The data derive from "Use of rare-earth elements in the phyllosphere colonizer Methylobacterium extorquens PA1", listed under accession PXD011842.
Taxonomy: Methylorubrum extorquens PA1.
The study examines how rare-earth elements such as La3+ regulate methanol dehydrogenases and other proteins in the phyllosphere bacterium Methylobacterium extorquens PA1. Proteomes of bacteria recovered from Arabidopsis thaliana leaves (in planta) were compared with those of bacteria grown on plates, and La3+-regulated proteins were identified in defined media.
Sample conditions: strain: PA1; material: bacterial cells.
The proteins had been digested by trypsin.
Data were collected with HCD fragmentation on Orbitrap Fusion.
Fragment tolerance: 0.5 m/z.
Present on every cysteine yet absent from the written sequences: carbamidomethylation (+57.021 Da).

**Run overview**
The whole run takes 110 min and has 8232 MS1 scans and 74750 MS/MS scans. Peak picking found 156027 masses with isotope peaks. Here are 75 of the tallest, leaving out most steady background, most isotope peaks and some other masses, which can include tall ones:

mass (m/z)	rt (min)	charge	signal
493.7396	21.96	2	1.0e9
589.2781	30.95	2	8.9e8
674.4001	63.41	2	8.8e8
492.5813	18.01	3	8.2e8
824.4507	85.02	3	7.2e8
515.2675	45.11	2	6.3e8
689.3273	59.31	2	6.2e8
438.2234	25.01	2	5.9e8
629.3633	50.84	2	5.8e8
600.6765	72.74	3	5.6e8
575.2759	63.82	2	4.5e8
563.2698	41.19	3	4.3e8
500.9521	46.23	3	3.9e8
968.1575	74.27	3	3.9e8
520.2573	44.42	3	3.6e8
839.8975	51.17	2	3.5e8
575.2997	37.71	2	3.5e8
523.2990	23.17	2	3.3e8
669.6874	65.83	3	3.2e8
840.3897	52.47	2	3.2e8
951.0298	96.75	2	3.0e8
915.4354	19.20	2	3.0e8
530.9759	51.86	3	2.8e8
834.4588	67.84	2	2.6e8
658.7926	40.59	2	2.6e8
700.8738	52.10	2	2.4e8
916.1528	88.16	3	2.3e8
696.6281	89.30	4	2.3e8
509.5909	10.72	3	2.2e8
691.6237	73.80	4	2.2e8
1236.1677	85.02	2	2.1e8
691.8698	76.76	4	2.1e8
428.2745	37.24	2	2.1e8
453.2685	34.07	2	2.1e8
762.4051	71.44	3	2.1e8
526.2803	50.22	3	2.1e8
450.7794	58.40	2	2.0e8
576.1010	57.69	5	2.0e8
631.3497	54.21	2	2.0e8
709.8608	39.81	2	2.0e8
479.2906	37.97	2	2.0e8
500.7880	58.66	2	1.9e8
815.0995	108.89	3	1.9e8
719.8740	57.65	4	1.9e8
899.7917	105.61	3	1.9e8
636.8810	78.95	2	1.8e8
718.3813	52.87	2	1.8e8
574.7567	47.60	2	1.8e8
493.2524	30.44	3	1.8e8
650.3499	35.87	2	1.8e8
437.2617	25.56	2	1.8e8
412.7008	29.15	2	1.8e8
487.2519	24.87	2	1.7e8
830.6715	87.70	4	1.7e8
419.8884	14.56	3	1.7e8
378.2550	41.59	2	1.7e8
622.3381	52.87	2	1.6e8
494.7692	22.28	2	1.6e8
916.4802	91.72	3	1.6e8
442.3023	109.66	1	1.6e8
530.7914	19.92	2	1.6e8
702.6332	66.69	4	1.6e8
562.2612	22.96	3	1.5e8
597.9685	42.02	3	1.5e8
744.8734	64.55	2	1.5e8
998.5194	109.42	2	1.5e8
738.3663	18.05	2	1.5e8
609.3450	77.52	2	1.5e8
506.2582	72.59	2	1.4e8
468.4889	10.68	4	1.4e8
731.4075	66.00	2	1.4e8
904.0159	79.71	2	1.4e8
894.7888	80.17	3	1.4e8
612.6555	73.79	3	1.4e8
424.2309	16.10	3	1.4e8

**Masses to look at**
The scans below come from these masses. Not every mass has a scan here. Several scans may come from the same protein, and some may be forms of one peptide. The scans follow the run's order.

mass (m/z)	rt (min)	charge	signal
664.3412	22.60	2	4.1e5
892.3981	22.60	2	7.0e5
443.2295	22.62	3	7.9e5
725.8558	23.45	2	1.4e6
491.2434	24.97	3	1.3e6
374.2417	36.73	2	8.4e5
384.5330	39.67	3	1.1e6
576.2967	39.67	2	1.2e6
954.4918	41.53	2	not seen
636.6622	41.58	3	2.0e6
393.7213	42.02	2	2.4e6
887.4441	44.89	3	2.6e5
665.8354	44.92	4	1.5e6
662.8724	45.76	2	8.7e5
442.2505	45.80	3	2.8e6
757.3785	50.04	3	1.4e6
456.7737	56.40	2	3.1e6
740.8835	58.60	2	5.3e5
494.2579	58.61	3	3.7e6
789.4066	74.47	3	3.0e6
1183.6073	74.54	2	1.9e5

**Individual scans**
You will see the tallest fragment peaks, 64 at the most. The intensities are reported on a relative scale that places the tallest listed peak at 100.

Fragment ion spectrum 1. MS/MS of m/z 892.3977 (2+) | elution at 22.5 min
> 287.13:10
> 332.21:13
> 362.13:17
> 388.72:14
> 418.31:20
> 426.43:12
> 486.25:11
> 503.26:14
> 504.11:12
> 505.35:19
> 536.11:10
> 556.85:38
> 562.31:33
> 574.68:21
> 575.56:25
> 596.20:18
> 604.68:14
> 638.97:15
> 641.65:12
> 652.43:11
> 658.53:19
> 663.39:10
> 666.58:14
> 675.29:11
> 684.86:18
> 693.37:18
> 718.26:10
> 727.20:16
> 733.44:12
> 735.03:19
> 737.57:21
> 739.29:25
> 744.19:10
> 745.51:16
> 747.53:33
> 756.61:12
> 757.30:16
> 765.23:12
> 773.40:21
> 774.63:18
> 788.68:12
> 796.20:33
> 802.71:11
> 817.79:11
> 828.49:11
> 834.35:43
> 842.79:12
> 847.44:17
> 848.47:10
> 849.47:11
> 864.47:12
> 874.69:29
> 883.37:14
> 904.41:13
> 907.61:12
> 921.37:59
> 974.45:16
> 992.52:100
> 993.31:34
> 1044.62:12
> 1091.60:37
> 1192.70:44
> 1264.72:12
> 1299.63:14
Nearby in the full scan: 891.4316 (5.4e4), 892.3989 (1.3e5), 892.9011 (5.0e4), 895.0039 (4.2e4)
Interpreted peaks: 418.31 -> y4+, 505.35 -> y5+, 562.31 -> y6+, 747.53 -> y8+, 834.35 -> y9+, 921.37 -> y10+, 992.52 -> y11+, 1091.60 -> y12+, 1192.70 -> y13+, 693.37 -> b7+, 904.41 -> y10-NH3+, 503.26 -> b5-H2O+, 675.29 -> b7-H2O+, 883.37 -> prec-H2O++
Possible sequences: {"SSMTNATVASSNAGSGGER": "99%"}

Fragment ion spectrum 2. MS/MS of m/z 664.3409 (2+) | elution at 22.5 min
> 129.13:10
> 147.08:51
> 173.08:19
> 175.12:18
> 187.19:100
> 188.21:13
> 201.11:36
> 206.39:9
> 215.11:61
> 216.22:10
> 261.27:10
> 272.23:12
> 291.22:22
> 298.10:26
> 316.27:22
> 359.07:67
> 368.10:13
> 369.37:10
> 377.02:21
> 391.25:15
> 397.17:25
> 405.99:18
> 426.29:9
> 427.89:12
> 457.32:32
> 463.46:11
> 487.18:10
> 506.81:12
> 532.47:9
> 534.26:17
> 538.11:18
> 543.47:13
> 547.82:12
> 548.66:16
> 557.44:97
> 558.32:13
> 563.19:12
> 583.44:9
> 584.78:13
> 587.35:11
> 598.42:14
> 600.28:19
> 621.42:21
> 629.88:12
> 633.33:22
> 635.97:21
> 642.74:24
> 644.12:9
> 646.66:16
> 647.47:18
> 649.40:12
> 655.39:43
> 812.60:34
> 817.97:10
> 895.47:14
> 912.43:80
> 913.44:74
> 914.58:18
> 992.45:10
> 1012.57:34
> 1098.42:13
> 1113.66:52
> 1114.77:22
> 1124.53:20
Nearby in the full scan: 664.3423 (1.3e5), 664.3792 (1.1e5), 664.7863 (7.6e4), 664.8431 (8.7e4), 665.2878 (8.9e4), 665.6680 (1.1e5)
Interpreted peaks: 147.08 -> y1+, 291.22 -> y3+, 534.26 -> y5+, 649.40 -> y6+, 812.60 -> y7+, 913.44 -> y8+, 457.32 -> y8++, 1012.57 -> y9+, 506.81 -> y9++, 1113.66 -> y10+, 557.44 -> y10++, 215.11 -> b2+, 316.27 -> b3+, 129.13 -> y1-H2O+, 895.47 -> y8-H2O+, 298.10 -> b3-H2O+, 397.17 -> b4-H2O+, 187.19 -> a2+, 655.39 -> prec-H2O++, 914.58 -> y8+ isotope, 1114.77 -> y10+ isotope
Possible sequences: {"TLTVTYDKDGSK": "99%"}

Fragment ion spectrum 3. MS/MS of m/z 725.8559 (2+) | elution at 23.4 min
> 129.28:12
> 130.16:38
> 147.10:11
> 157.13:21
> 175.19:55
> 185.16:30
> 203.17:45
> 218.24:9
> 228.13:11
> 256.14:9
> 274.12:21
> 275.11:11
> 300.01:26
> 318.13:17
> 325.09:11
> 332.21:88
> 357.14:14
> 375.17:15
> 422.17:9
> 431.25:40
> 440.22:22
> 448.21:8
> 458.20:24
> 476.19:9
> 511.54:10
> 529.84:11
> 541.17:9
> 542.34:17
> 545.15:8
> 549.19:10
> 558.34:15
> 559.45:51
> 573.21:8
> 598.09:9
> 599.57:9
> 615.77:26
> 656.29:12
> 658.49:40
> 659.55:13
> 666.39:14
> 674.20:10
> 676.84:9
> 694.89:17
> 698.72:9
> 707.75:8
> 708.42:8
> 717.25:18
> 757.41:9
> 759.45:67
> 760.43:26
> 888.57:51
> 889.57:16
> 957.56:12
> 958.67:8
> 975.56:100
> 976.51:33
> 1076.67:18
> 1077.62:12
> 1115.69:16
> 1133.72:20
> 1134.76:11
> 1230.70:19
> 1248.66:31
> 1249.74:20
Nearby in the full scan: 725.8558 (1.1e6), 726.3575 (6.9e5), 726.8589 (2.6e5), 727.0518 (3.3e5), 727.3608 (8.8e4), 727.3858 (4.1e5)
Interpreted peaks: 147.10 -> y1+, 218.24 -> y2+, 332.21 -> y4+, 431.25 -> y5+, 559.45 -> y6+, 658.49 -> y7+, 759.45 -> y8+, 888.57 -> y9+, 975.56 -> y10+, 1076.67 -> y11+, 1133.72 -> y12+, 1248.66 -> y13+, 203.17 -> b2+, 318.13 -> b3+, 375.17 -> b4+, 476.19 -> b5+, 130.16 -> y1-NH3+, 542.34 -> y6-NH3+, 957.56 -> y10-H2O+, 1230.70 -> y13-H2O+, 185.16 -> b2-H2O+, 357.14 -> b4-H2O+, 458.20 -> b5-H2O+, 175.19 -> a2+, 448.21 -> a5+, 659.55 -> y7+ isotope, 760.43 -> y8+ isotope, 889.57 -> y9+ isotope, 958.67 -> y10-H2O+ isotope, 976.51 -> y10+ isotope, 1077.62 -> y11+ isotope, 1134.76 -> y12+ isotope, 1249.74 -> y13+ isotope
Possible sequences: {"TTDGTSETVQVGGAK": "99%"}

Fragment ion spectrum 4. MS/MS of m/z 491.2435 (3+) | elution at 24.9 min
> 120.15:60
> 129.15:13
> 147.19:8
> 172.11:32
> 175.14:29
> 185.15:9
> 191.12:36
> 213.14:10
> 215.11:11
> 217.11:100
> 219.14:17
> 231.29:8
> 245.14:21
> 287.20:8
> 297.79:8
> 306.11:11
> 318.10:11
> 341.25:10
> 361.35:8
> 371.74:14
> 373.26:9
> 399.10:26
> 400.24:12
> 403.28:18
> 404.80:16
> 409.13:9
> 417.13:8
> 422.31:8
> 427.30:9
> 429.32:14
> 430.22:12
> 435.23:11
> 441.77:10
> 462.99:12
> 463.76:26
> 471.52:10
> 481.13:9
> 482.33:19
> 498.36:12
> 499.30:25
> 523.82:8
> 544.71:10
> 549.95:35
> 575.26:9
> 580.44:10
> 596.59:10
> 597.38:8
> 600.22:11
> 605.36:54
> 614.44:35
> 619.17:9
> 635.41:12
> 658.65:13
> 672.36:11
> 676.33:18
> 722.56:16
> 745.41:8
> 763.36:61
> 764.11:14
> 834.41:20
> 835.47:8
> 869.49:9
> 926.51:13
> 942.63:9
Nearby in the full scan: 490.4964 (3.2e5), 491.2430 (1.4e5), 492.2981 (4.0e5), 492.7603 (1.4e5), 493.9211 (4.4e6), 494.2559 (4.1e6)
Interpreted peaks: 175.14 -> y1+, 399.10 -> y3+, 498.36 -> y4+, 635.41 -> y5+, 869.49 -> y7+, 435.23 -> y7++, 926.51 -> y8+, 463.76 -> y8++, 499.30 -> y9++, 549.95 -> y10++, 614.44 -> y11++, 245.14 -> b2+, 605.36 -> y11-H2O++, 217.11 -> a2+, 120.15 -> immonium F
Possible sequences: {"MIETAGFSHVSHR": "99%"}

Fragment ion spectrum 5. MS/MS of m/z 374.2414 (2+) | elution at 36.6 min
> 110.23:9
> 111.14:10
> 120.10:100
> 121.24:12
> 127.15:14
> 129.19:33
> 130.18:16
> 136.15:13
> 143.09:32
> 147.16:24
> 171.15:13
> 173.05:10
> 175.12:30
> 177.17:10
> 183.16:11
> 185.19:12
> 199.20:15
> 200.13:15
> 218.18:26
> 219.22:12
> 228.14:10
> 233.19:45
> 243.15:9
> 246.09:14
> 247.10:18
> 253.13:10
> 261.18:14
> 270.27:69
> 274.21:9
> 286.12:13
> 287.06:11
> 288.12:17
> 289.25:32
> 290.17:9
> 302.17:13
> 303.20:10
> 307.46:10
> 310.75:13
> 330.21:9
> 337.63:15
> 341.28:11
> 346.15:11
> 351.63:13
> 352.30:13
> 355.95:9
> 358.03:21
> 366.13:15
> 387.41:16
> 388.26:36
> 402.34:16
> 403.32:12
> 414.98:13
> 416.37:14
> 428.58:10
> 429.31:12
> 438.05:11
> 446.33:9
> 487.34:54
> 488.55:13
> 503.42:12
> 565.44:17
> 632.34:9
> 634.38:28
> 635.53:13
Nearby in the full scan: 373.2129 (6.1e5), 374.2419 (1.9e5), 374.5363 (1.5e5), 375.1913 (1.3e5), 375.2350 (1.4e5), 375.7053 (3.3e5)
Interpreted peaks: 147.16 -> y1+, 218.18 -> y2+, 289.25 -> y3+, 388.26 -> y4+, 487.34 -> y5+, 634.38 -> y6+, 261.18 -> b2+, 129.19 -> y1-H2O+, 200.13 -> y2-H2O+, 243.15 -> b2-H2O+, 233.19 -> a2+, 120.10 -> immonium F, 635.53 -> y6+ isotope
Possible sequences: {"IFVVAAK": "95%"}

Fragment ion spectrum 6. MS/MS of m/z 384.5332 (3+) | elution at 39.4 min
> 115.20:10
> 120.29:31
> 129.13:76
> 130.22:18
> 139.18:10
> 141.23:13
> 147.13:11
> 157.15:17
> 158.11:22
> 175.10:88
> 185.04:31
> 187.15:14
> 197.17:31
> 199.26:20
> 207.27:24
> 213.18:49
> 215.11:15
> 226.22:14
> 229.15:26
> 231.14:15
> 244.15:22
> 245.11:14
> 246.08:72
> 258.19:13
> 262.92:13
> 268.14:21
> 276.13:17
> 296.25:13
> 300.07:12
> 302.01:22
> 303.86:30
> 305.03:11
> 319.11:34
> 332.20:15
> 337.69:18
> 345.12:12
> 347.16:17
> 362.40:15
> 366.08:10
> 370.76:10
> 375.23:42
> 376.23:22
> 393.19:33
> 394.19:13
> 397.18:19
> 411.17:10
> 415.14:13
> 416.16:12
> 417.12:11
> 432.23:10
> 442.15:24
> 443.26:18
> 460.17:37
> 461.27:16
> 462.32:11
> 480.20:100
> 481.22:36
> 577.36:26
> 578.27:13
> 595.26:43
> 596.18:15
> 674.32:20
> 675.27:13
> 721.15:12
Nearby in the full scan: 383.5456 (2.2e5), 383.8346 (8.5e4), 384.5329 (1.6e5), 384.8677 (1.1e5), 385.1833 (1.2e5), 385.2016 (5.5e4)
Interpreted peaks: 175.10 -> y1+, 246.08 -> y2+, 393.19 -> y3+, 197.17 -> y3++, 480.20 -> y4+, 595.26 -> y5+, 276.13 -> b2+, 187.15 -> b3++, 460.17 -> b4+, 375.23 -> y3-H2O+, 432.23 -> a4+, 481.22 -> y4+ isotope, 596.18 -> y5+ isotope
Possible sequences: {"KFPSPDSFAR": "99%"}

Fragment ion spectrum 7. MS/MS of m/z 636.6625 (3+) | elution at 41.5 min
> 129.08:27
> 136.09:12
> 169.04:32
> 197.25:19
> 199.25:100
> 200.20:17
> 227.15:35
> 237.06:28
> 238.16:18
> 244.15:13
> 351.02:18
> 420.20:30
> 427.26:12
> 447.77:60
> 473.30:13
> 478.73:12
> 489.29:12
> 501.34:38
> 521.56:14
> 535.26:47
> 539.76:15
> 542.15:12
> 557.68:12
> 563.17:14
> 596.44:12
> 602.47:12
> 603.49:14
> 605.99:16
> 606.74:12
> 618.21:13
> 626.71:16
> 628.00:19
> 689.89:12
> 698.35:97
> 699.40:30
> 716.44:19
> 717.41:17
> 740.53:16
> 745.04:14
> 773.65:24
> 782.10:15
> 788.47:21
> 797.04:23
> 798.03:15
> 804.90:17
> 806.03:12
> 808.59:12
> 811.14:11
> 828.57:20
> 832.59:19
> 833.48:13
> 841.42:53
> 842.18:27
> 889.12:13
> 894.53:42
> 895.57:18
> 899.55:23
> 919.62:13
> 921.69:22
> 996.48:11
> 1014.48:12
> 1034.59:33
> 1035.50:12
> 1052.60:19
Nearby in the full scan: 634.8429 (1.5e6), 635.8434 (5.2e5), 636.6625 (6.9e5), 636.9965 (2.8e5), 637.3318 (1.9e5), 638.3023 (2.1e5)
Interpreted peaks: 420.20 -> y4+, 535.26 -> y5+, 698.35 -> y6+, 894.53 -> y8+, 447.77 -> y8++, 1052.60 -> y10+, 841.42 -> y16++, 227.15 -> b2+, 1014.48 -> b10+, 605.99 -> b12++, 745.04 -> b14++, 788.47 -> b15++, 199.25 -> a2+, 136.09 -> immonium Y, 699.40 -> y6+ isotope, 895.57 -> y8+ isotope
Possible sequences: {"LIASDKVEGTPVYDSTGR": "99%"}

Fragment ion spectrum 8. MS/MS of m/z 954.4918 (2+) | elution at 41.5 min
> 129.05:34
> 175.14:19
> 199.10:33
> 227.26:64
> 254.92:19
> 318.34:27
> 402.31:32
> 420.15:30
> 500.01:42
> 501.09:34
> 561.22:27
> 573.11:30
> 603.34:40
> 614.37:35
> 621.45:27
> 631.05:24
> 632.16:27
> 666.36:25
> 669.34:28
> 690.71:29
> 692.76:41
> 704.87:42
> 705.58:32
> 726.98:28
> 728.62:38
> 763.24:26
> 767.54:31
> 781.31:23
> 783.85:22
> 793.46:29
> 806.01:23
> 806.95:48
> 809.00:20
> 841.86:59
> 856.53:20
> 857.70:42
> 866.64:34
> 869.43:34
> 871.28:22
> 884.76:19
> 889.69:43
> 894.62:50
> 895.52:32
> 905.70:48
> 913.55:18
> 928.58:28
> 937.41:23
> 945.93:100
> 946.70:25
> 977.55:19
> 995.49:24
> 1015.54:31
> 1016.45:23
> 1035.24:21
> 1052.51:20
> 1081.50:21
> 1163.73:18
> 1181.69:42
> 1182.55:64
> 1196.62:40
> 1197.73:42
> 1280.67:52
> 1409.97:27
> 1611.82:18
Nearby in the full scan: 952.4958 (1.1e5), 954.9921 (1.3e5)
The same neutral mass as scan 7, at another charge and at about the same time. Recurring here: that scan's b2+, y4+, y8+, y10+ and y16++.
Interpreted peaks: 175.14 -> y1+, 420.15 -> y4+, 894.62 -> y8+, 995.49 -> y9+, 1052.51 -> y10+, 1181.69 -> y11+, 1280.67 -> y12+, 704.87 -> y13++, 806.01 -> y15++, 841.86 -> y16++, 227.26 -> b2+, 856.53 -> b8+, 913.55 -> b9+, 977.55 -> y9-H2O+, 1163.73 -> y11-H2O+, 199.10 -> a2+, 945.93 -> prec-H2O++, 895.52 -> y8+ isotope
Possible sequences: {"LIASDKVEGTPVYDSTGR": "99%"}

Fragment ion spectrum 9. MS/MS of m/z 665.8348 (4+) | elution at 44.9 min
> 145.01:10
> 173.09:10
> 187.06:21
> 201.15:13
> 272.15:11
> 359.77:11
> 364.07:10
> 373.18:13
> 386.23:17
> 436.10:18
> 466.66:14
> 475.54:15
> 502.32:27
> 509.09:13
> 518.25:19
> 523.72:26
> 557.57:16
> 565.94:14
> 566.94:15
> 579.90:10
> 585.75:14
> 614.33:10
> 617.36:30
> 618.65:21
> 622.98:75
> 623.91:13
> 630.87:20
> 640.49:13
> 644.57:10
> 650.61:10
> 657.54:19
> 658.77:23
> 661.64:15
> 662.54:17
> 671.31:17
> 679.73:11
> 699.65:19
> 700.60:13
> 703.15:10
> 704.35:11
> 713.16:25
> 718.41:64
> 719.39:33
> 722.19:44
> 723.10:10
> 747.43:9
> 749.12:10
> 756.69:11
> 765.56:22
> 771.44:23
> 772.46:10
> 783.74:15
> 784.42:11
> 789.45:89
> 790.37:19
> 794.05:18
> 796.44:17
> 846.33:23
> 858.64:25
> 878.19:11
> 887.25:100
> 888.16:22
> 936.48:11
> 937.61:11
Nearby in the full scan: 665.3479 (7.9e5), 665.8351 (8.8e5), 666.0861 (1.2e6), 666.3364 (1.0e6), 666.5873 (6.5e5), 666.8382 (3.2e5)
Interpreted peaks: 272.15 -> y2+, 373.18 -> y3+, 502.32 -> y4+, 617.36 -> y5+, 718.41 -> y6+, 359.77 -> y6++, 789.45 -> y7+, 622.98 -> b11++, 722.19 -> b13++, 765.56 -> b14++, 794.05 -> b15++, 858.64 -> b16++, 936.48 -> b18++, 771.44 -> y7-H2O+, 662.54 -> b12-H2O++, 887.25 -> b17++ or y17++, 719.39 -> y6+ isotope, 772.46 -> y7-H2O+ isotope, 790.37 -> y7+ isotope
Possible sequences: {"AYRKPGTLELDPTSGEGVATDETPR": "99%"}

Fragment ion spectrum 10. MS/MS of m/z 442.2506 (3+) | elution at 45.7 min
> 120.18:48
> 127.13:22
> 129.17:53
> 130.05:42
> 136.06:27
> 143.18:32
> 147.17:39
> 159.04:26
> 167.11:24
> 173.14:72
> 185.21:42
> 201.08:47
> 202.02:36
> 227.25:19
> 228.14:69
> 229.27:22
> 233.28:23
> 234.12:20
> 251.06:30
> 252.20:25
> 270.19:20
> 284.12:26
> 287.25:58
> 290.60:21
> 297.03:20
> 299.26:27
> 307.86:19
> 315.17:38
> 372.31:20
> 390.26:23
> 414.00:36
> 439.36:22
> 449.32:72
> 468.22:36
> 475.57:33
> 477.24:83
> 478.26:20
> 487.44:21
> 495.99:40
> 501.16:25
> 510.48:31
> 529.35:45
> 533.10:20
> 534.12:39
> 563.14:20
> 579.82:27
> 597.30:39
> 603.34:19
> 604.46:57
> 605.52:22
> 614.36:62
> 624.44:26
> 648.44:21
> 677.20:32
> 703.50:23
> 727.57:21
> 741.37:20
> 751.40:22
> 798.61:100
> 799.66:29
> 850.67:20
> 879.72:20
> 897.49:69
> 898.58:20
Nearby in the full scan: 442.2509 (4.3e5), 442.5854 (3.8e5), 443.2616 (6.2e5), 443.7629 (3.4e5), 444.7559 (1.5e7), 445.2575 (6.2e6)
Interpreted peaks: 147.17 -> y1+, 167.11 -> y2++, 390.26 -> y3+, 477.24 -> y4+, 614.36 -> y5+, 307.86 -> y5++, 897.49 -> y8+, 449.32 -> y8++, 534.12 -> y10++, 563.14 -> y11++, 201.08 -> b2+, 315.17 -> b4+, 468.22 -> b10++, 173.14 -> a2+, 159.04 -> immonium W, 478.26 -> y4+ isotope, 898.58 -> y8+ isotope
Possible sequences: {"LSGGIVAIHSGWK": "99%"}

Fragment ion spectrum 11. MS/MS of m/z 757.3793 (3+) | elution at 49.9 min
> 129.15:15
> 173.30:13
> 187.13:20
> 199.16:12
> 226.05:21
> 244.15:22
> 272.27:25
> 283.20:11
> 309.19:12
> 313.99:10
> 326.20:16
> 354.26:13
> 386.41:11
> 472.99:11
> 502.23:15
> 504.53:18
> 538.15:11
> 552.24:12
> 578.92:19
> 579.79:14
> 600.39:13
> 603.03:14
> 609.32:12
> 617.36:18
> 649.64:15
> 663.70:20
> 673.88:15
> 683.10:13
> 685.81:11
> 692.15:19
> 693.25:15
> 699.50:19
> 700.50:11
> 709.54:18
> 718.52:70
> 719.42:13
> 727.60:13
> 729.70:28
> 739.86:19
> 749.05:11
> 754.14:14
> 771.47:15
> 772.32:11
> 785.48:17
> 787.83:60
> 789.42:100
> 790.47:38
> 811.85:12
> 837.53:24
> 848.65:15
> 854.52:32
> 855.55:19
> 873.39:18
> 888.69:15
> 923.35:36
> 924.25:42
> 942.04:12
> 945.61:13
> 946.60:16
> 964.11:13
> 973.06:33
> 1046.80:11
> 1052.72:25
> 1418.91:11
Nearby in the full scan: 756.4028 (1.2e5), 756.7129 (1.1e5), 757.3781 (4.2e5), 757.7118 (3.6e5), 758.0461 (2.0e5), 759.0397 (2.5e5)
Against scan 9, this peptide measures about 390.19 Da lighter. Recurring here: that scan's y2+, y4+, y5+, y6+ and y7+. Shifted by that mass, divided by the ion's charge: scan 9's b16++ to 663.70 (b13++ here).
Interpreted peaks: 272.27 -> y2+, 502.23 -> y4+, 617.36 -> y5+, 309.19 -> y5++, 718.52 -> y6+, 789.42 -> y7+, 888.69 -> y8+, 945.61 -> y9+, 226.05 -> b2+, 283.20 -> b3+, 313.99 -> b6++, 854.52 -> b8+, 1052.72 -> b10+, 663.70 -> b13++, 692.15 -> b14++, 600.39 -> y5-NH3+, 771.47 -> y7-H2O+, 837.53 -> b8-NH3+, 683.10 -> b14-H2O++, 719.42 -> y6+ isotope, 790.47 -> y7+ isotope, 855.55 -> b8+ isotope
Possible sequences: {"KPGTLELDPTSGEGVATDETPR": "99%"}

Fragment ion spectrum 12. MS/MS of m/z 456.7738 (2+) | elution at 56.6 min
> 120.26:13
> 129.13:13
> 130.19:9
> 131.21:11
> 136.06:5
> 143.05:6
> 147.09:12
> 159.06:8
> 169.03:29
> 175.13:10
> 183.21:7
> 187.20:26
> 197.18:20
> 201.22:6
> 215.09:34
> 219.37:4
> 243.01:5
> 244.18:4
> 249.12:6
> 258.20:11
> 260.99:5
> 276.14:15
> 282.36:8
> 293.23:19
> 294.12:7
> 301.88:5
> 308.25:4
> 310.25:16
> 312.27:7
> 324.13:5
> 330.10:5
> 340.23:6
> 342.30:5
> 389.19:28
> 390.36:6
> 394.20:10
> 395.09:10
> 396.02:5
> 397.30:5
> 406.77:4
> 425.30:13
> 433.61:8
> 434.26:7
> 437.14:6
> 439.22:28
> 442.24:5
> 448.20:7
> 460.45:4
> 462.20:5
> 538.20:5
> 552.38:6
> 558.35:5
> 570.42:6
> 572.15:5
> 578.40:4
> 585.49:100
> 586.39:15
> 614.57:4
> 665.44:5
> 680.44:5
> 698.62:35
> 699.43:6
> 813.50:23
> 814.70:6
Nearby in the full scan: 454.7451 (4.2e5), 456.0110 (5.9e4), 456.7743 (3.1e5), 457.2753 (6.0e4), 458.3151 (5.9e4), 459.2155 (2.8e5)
Interpreted peaks: 147.09 -> y1+, 276.14 -> y2+, 389.19 -> y3+, 585.49 -> y5+, 293.23 -> y5++, 698.62 -> y6+, 813.50 -> y7+, 215.09 -> b2+, 425.30 -> b4+, 129.13 -> y1-H2O+, 258.20 -> y2-H2O+, 680.44 -> y6-H2O+, 197.18 -> b2-H2O+, 310.25 -> b3-H2O+, 187.20 -> a2+, 397.30 -> a4+, 390.36 -> y3+ isotope, 586.39 -> y5+ isotope, 699.43 -> y6+ isotope
Possible sequences: {"VDLPVLEK": "99%"}

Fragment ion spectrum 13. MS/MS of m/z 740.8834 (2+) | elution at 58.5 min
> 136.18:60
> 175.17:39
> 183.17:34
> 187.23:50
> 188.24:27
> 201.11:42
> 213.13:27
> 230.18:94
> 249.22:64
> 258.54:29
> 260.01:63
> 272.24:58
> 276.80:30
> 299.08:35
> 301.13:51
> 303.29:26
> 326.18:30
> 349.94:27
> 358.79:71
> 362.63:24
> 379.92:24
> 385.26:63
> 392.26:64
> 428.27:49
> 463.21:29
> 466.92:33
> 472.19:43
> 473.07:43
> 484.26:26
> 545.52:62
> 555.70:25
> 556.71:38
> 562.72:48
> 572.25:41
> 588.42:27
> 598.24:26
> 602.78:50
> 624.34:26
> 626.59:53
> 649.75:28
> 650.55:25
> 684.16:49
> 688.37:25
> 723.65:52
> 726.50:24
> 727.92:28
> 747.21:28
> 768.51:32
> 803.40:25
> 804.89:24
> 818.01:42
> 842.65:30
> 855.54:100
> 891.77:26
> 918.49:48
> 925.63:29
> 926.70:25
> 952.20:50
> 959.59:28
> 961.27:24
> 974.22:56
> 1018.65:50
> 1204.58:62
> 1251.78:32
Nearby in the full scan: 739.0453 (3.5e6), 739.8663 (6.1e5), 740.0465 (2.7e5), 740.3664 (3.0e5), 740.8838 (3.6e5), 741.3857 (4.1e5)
Interpreted peaks: 175.17 -> y1+, 272.24 -> y2+, 385.26 -> y3+, 484.26 -> y4+, 768.51 -> y6+, 855.54 -> y7+, 428.27 -> y7++, 1018.65 -> y8+, 545.52 -> y9++, 1204.58 -> y10+, 602.78 -> y10++, 392.26 -> b3+, 463.21 -> b4+, 249.22 -> a2+, 136.18 -> immonium Y
Possible sequences: {"IYDAYSFHVIPR": "99%"}

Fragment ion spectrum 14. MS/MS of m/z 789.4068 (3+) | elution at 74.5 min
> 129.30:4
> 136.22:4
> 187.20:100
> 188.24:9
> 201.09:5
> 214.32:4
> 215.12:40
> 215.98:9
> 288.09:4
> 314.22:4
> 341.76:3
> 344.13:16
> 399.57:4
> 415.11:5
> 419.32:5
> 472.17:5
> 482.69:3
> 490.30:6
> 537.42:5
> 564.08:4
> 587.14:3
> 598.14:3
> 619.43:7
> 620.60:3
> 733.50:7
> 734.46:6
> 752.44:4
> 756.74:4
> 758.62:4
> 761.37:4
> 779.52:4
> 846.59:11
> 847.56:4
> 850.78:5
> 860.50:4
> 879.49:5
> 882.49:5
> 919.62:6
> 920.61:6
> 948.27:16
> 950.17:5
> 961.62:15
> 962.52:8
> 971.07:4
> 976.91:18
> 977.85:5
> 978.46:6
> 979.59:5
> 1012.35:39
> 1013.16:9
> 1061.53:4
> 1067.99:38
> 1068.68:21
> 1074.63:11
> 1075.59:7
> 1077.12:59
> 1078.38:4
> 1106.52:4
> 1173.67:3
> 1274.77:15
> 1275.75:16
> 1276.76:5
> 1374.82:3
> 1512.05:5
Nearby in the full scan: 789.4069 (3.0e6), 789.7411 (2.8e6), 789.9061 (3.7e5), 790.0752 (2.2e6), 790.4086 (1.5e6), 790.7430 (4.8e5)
Interpreted peaks: 288.09 -> y2+, 419.32 -> y3+, 490.30 -> y4+, 619.43 -> y5+, 733.50 -> y6+, 846.59 -> y7+, 961.62 -> y8+, 1074.63 -> y9+, 1173.67 -> y10+, 1274.77 -> y11+, 919.62 -> y16++, 948.27 -> y17++, 976.91 -> y18++, 1012.35 -> y19++, 215.12 -> b2+, 344.13 -> b3+, 187.20 -> a2+, 1067.99 -> y20-H2O++ or y20-NH3++, 620.60 -> y5+ isotope, 847.56 -> y7+ isotope, 962.52 -> y8+ isotope, 1075.59 -> y9+ isotope
Possible sequences: {"TLEAGGPETHVTVLDINEAMLR": "99%"}

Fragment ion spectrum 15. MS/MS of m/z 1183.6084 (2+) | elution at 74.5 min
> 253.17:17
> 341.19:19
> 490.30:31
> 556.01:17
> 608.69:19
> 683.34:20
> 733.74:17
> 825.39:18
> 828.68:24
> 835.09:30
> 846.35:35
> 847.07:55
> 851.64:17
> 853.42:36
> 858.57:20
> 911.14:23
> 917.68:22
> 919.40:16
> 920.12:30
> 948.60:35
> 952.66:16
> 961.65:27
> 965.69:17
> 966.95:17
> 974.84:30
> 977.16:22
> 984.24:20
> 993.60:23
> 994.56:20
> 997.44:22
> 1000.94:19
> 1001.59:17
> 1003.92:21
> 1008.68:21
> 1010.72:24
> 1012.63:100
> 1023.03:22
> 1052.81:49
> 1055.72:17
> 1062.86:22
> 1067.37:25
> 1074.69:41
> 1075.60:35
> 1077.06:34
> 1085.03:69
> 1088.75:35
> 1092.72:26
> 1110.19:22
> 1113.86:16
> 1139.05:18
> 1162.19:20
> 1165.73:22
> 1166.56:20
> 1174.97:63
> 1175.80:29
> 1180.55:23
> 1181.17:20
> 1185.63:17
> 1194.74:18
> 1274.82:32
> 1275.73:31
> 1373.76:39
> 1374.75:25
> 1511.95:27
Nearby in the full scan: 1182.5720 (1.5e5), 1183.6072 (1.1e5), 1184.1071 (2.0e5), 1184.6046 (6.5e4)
Same neutral mass as scan 14, at another charge and at about the same time. Shared peaks include scan 14's y4+, y7+, y8+, y9+ and y11+.
Interpreted peaks: 490.30 -> y4+, 846.35 -> y7+, 961.65 -> y8+, 1074.69 -> y9+, 1274.82 -> y11+, 1373.76 -> y12+, 993.60 -> b10+, 1092.72 -> b11+, 974.84 -> b19++, 1165.73 -> a12+, 828.68 -> y7-H2O+ or a9+, 965.69 -> a10+ or b19-H2O++, 1174.97 -> prec-H2O++, 1075.60 -> y9+ isotope, 1275.73 -> y11+ isotope, 1374.75 -> y12+ isotope
Possible sequences: {"TLEAGGPETHVTVLDINEAMLR": "90%"}

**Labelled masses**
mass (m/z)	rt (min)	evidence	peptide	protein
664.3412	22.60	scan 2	TLTVTYDKDGSK	Metal ABC transporter permease (A0A1S1P1U2)
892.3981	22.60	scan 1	SSMTNATVASSNAGSGGER	Metal ABC transporter permease (A0A1S1P1U2)
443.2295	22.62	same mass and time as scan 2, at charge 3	TLTVTYDKDGSK	Metal ABC transporter permease (A0A1S1P1U2)
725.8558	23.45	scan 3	TTDGTSETVQVGGAK	Metal ABC transporter permease (A0A1S1P1U2)
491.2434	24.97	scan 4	MIETAGFSHVSHR	ubiE
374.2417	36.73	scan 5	IFVVAAK	Metal ABC transporter permease (A0A1S1P1U2)
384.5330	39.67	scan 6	KFPSPDSFAR	ubiE
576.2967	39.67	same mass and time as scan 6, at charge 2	KFPSPDSFAR	ubiE
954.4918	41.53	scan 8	LIASDKVEGTPVYDSTGR	PRC-barrel domain-containing protein (A0A1S1P1B0)
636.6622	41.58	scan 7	LIASDKVEGTPVYDSTGR	PRC-barrel domain-containing protein (A0A1S1P1B0)
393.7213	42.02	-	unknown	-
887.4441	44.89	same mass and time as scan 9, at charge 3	AYRKPGTLELDPTSGEGVATDETPR	PRC-barrel domain-containing protein (A0A1S1P1B0)
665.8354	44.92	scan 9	AYRKPGTLELDPTSGEGVATDETPR	PRC-barrel domain-containing protein (A0A1S1P1B0)
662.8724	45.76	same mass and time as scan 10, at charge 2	LSGGIVAIHSGWK	ubiE
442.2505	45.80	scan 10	LSGGIVAIHSGWK	ubiE
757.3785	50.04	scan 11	KPGTLELDPTSGEGVATDETPR	PRC-barrel domain-containing protein (A0A1S1P1B0)
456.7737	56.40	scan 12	VDLPVLEK	ubiE
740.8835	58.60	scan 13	IYDAYSFHVIPR	ubiE
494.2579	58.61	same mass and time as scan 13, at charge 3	IYDAYSFHVIPR	ubiE
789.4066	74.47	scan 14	TLEAGGPETHVTVLDINEAMLR	ubiE
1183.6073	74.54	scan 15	TLEAGGPETHVTVLDINEAMLR	ubiE

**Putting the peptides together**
- Scans 1, 2, 3 and 5: 4 peptides of Metal ABC transporter permease (BK022_21335, A0A1S1P1U2, Methylorubrum extorquens). These scans cover residues 45-59, 148-178 and 205-211 of its 232 residues.
- Scans 4, 6, 10, 12, 13, 14 and 15: 6 peptides of Ubiquinone/menaquinone biosynthesis C-methyltransferase UbiE (ubiE, B7L2M9, Methylorubrum extorquens). These scans cover residues 89-110, 181-200, 221-243 and 245-257 of its 259 residues.
- Scans 7, 8, 9 and 11: 3 peptides of PRC-barrel domain-containing protein (BK022_22635, A0A1S1P1B0, Methylorubrum extorquens). These scans cover residues 10-52 of its 146 residues.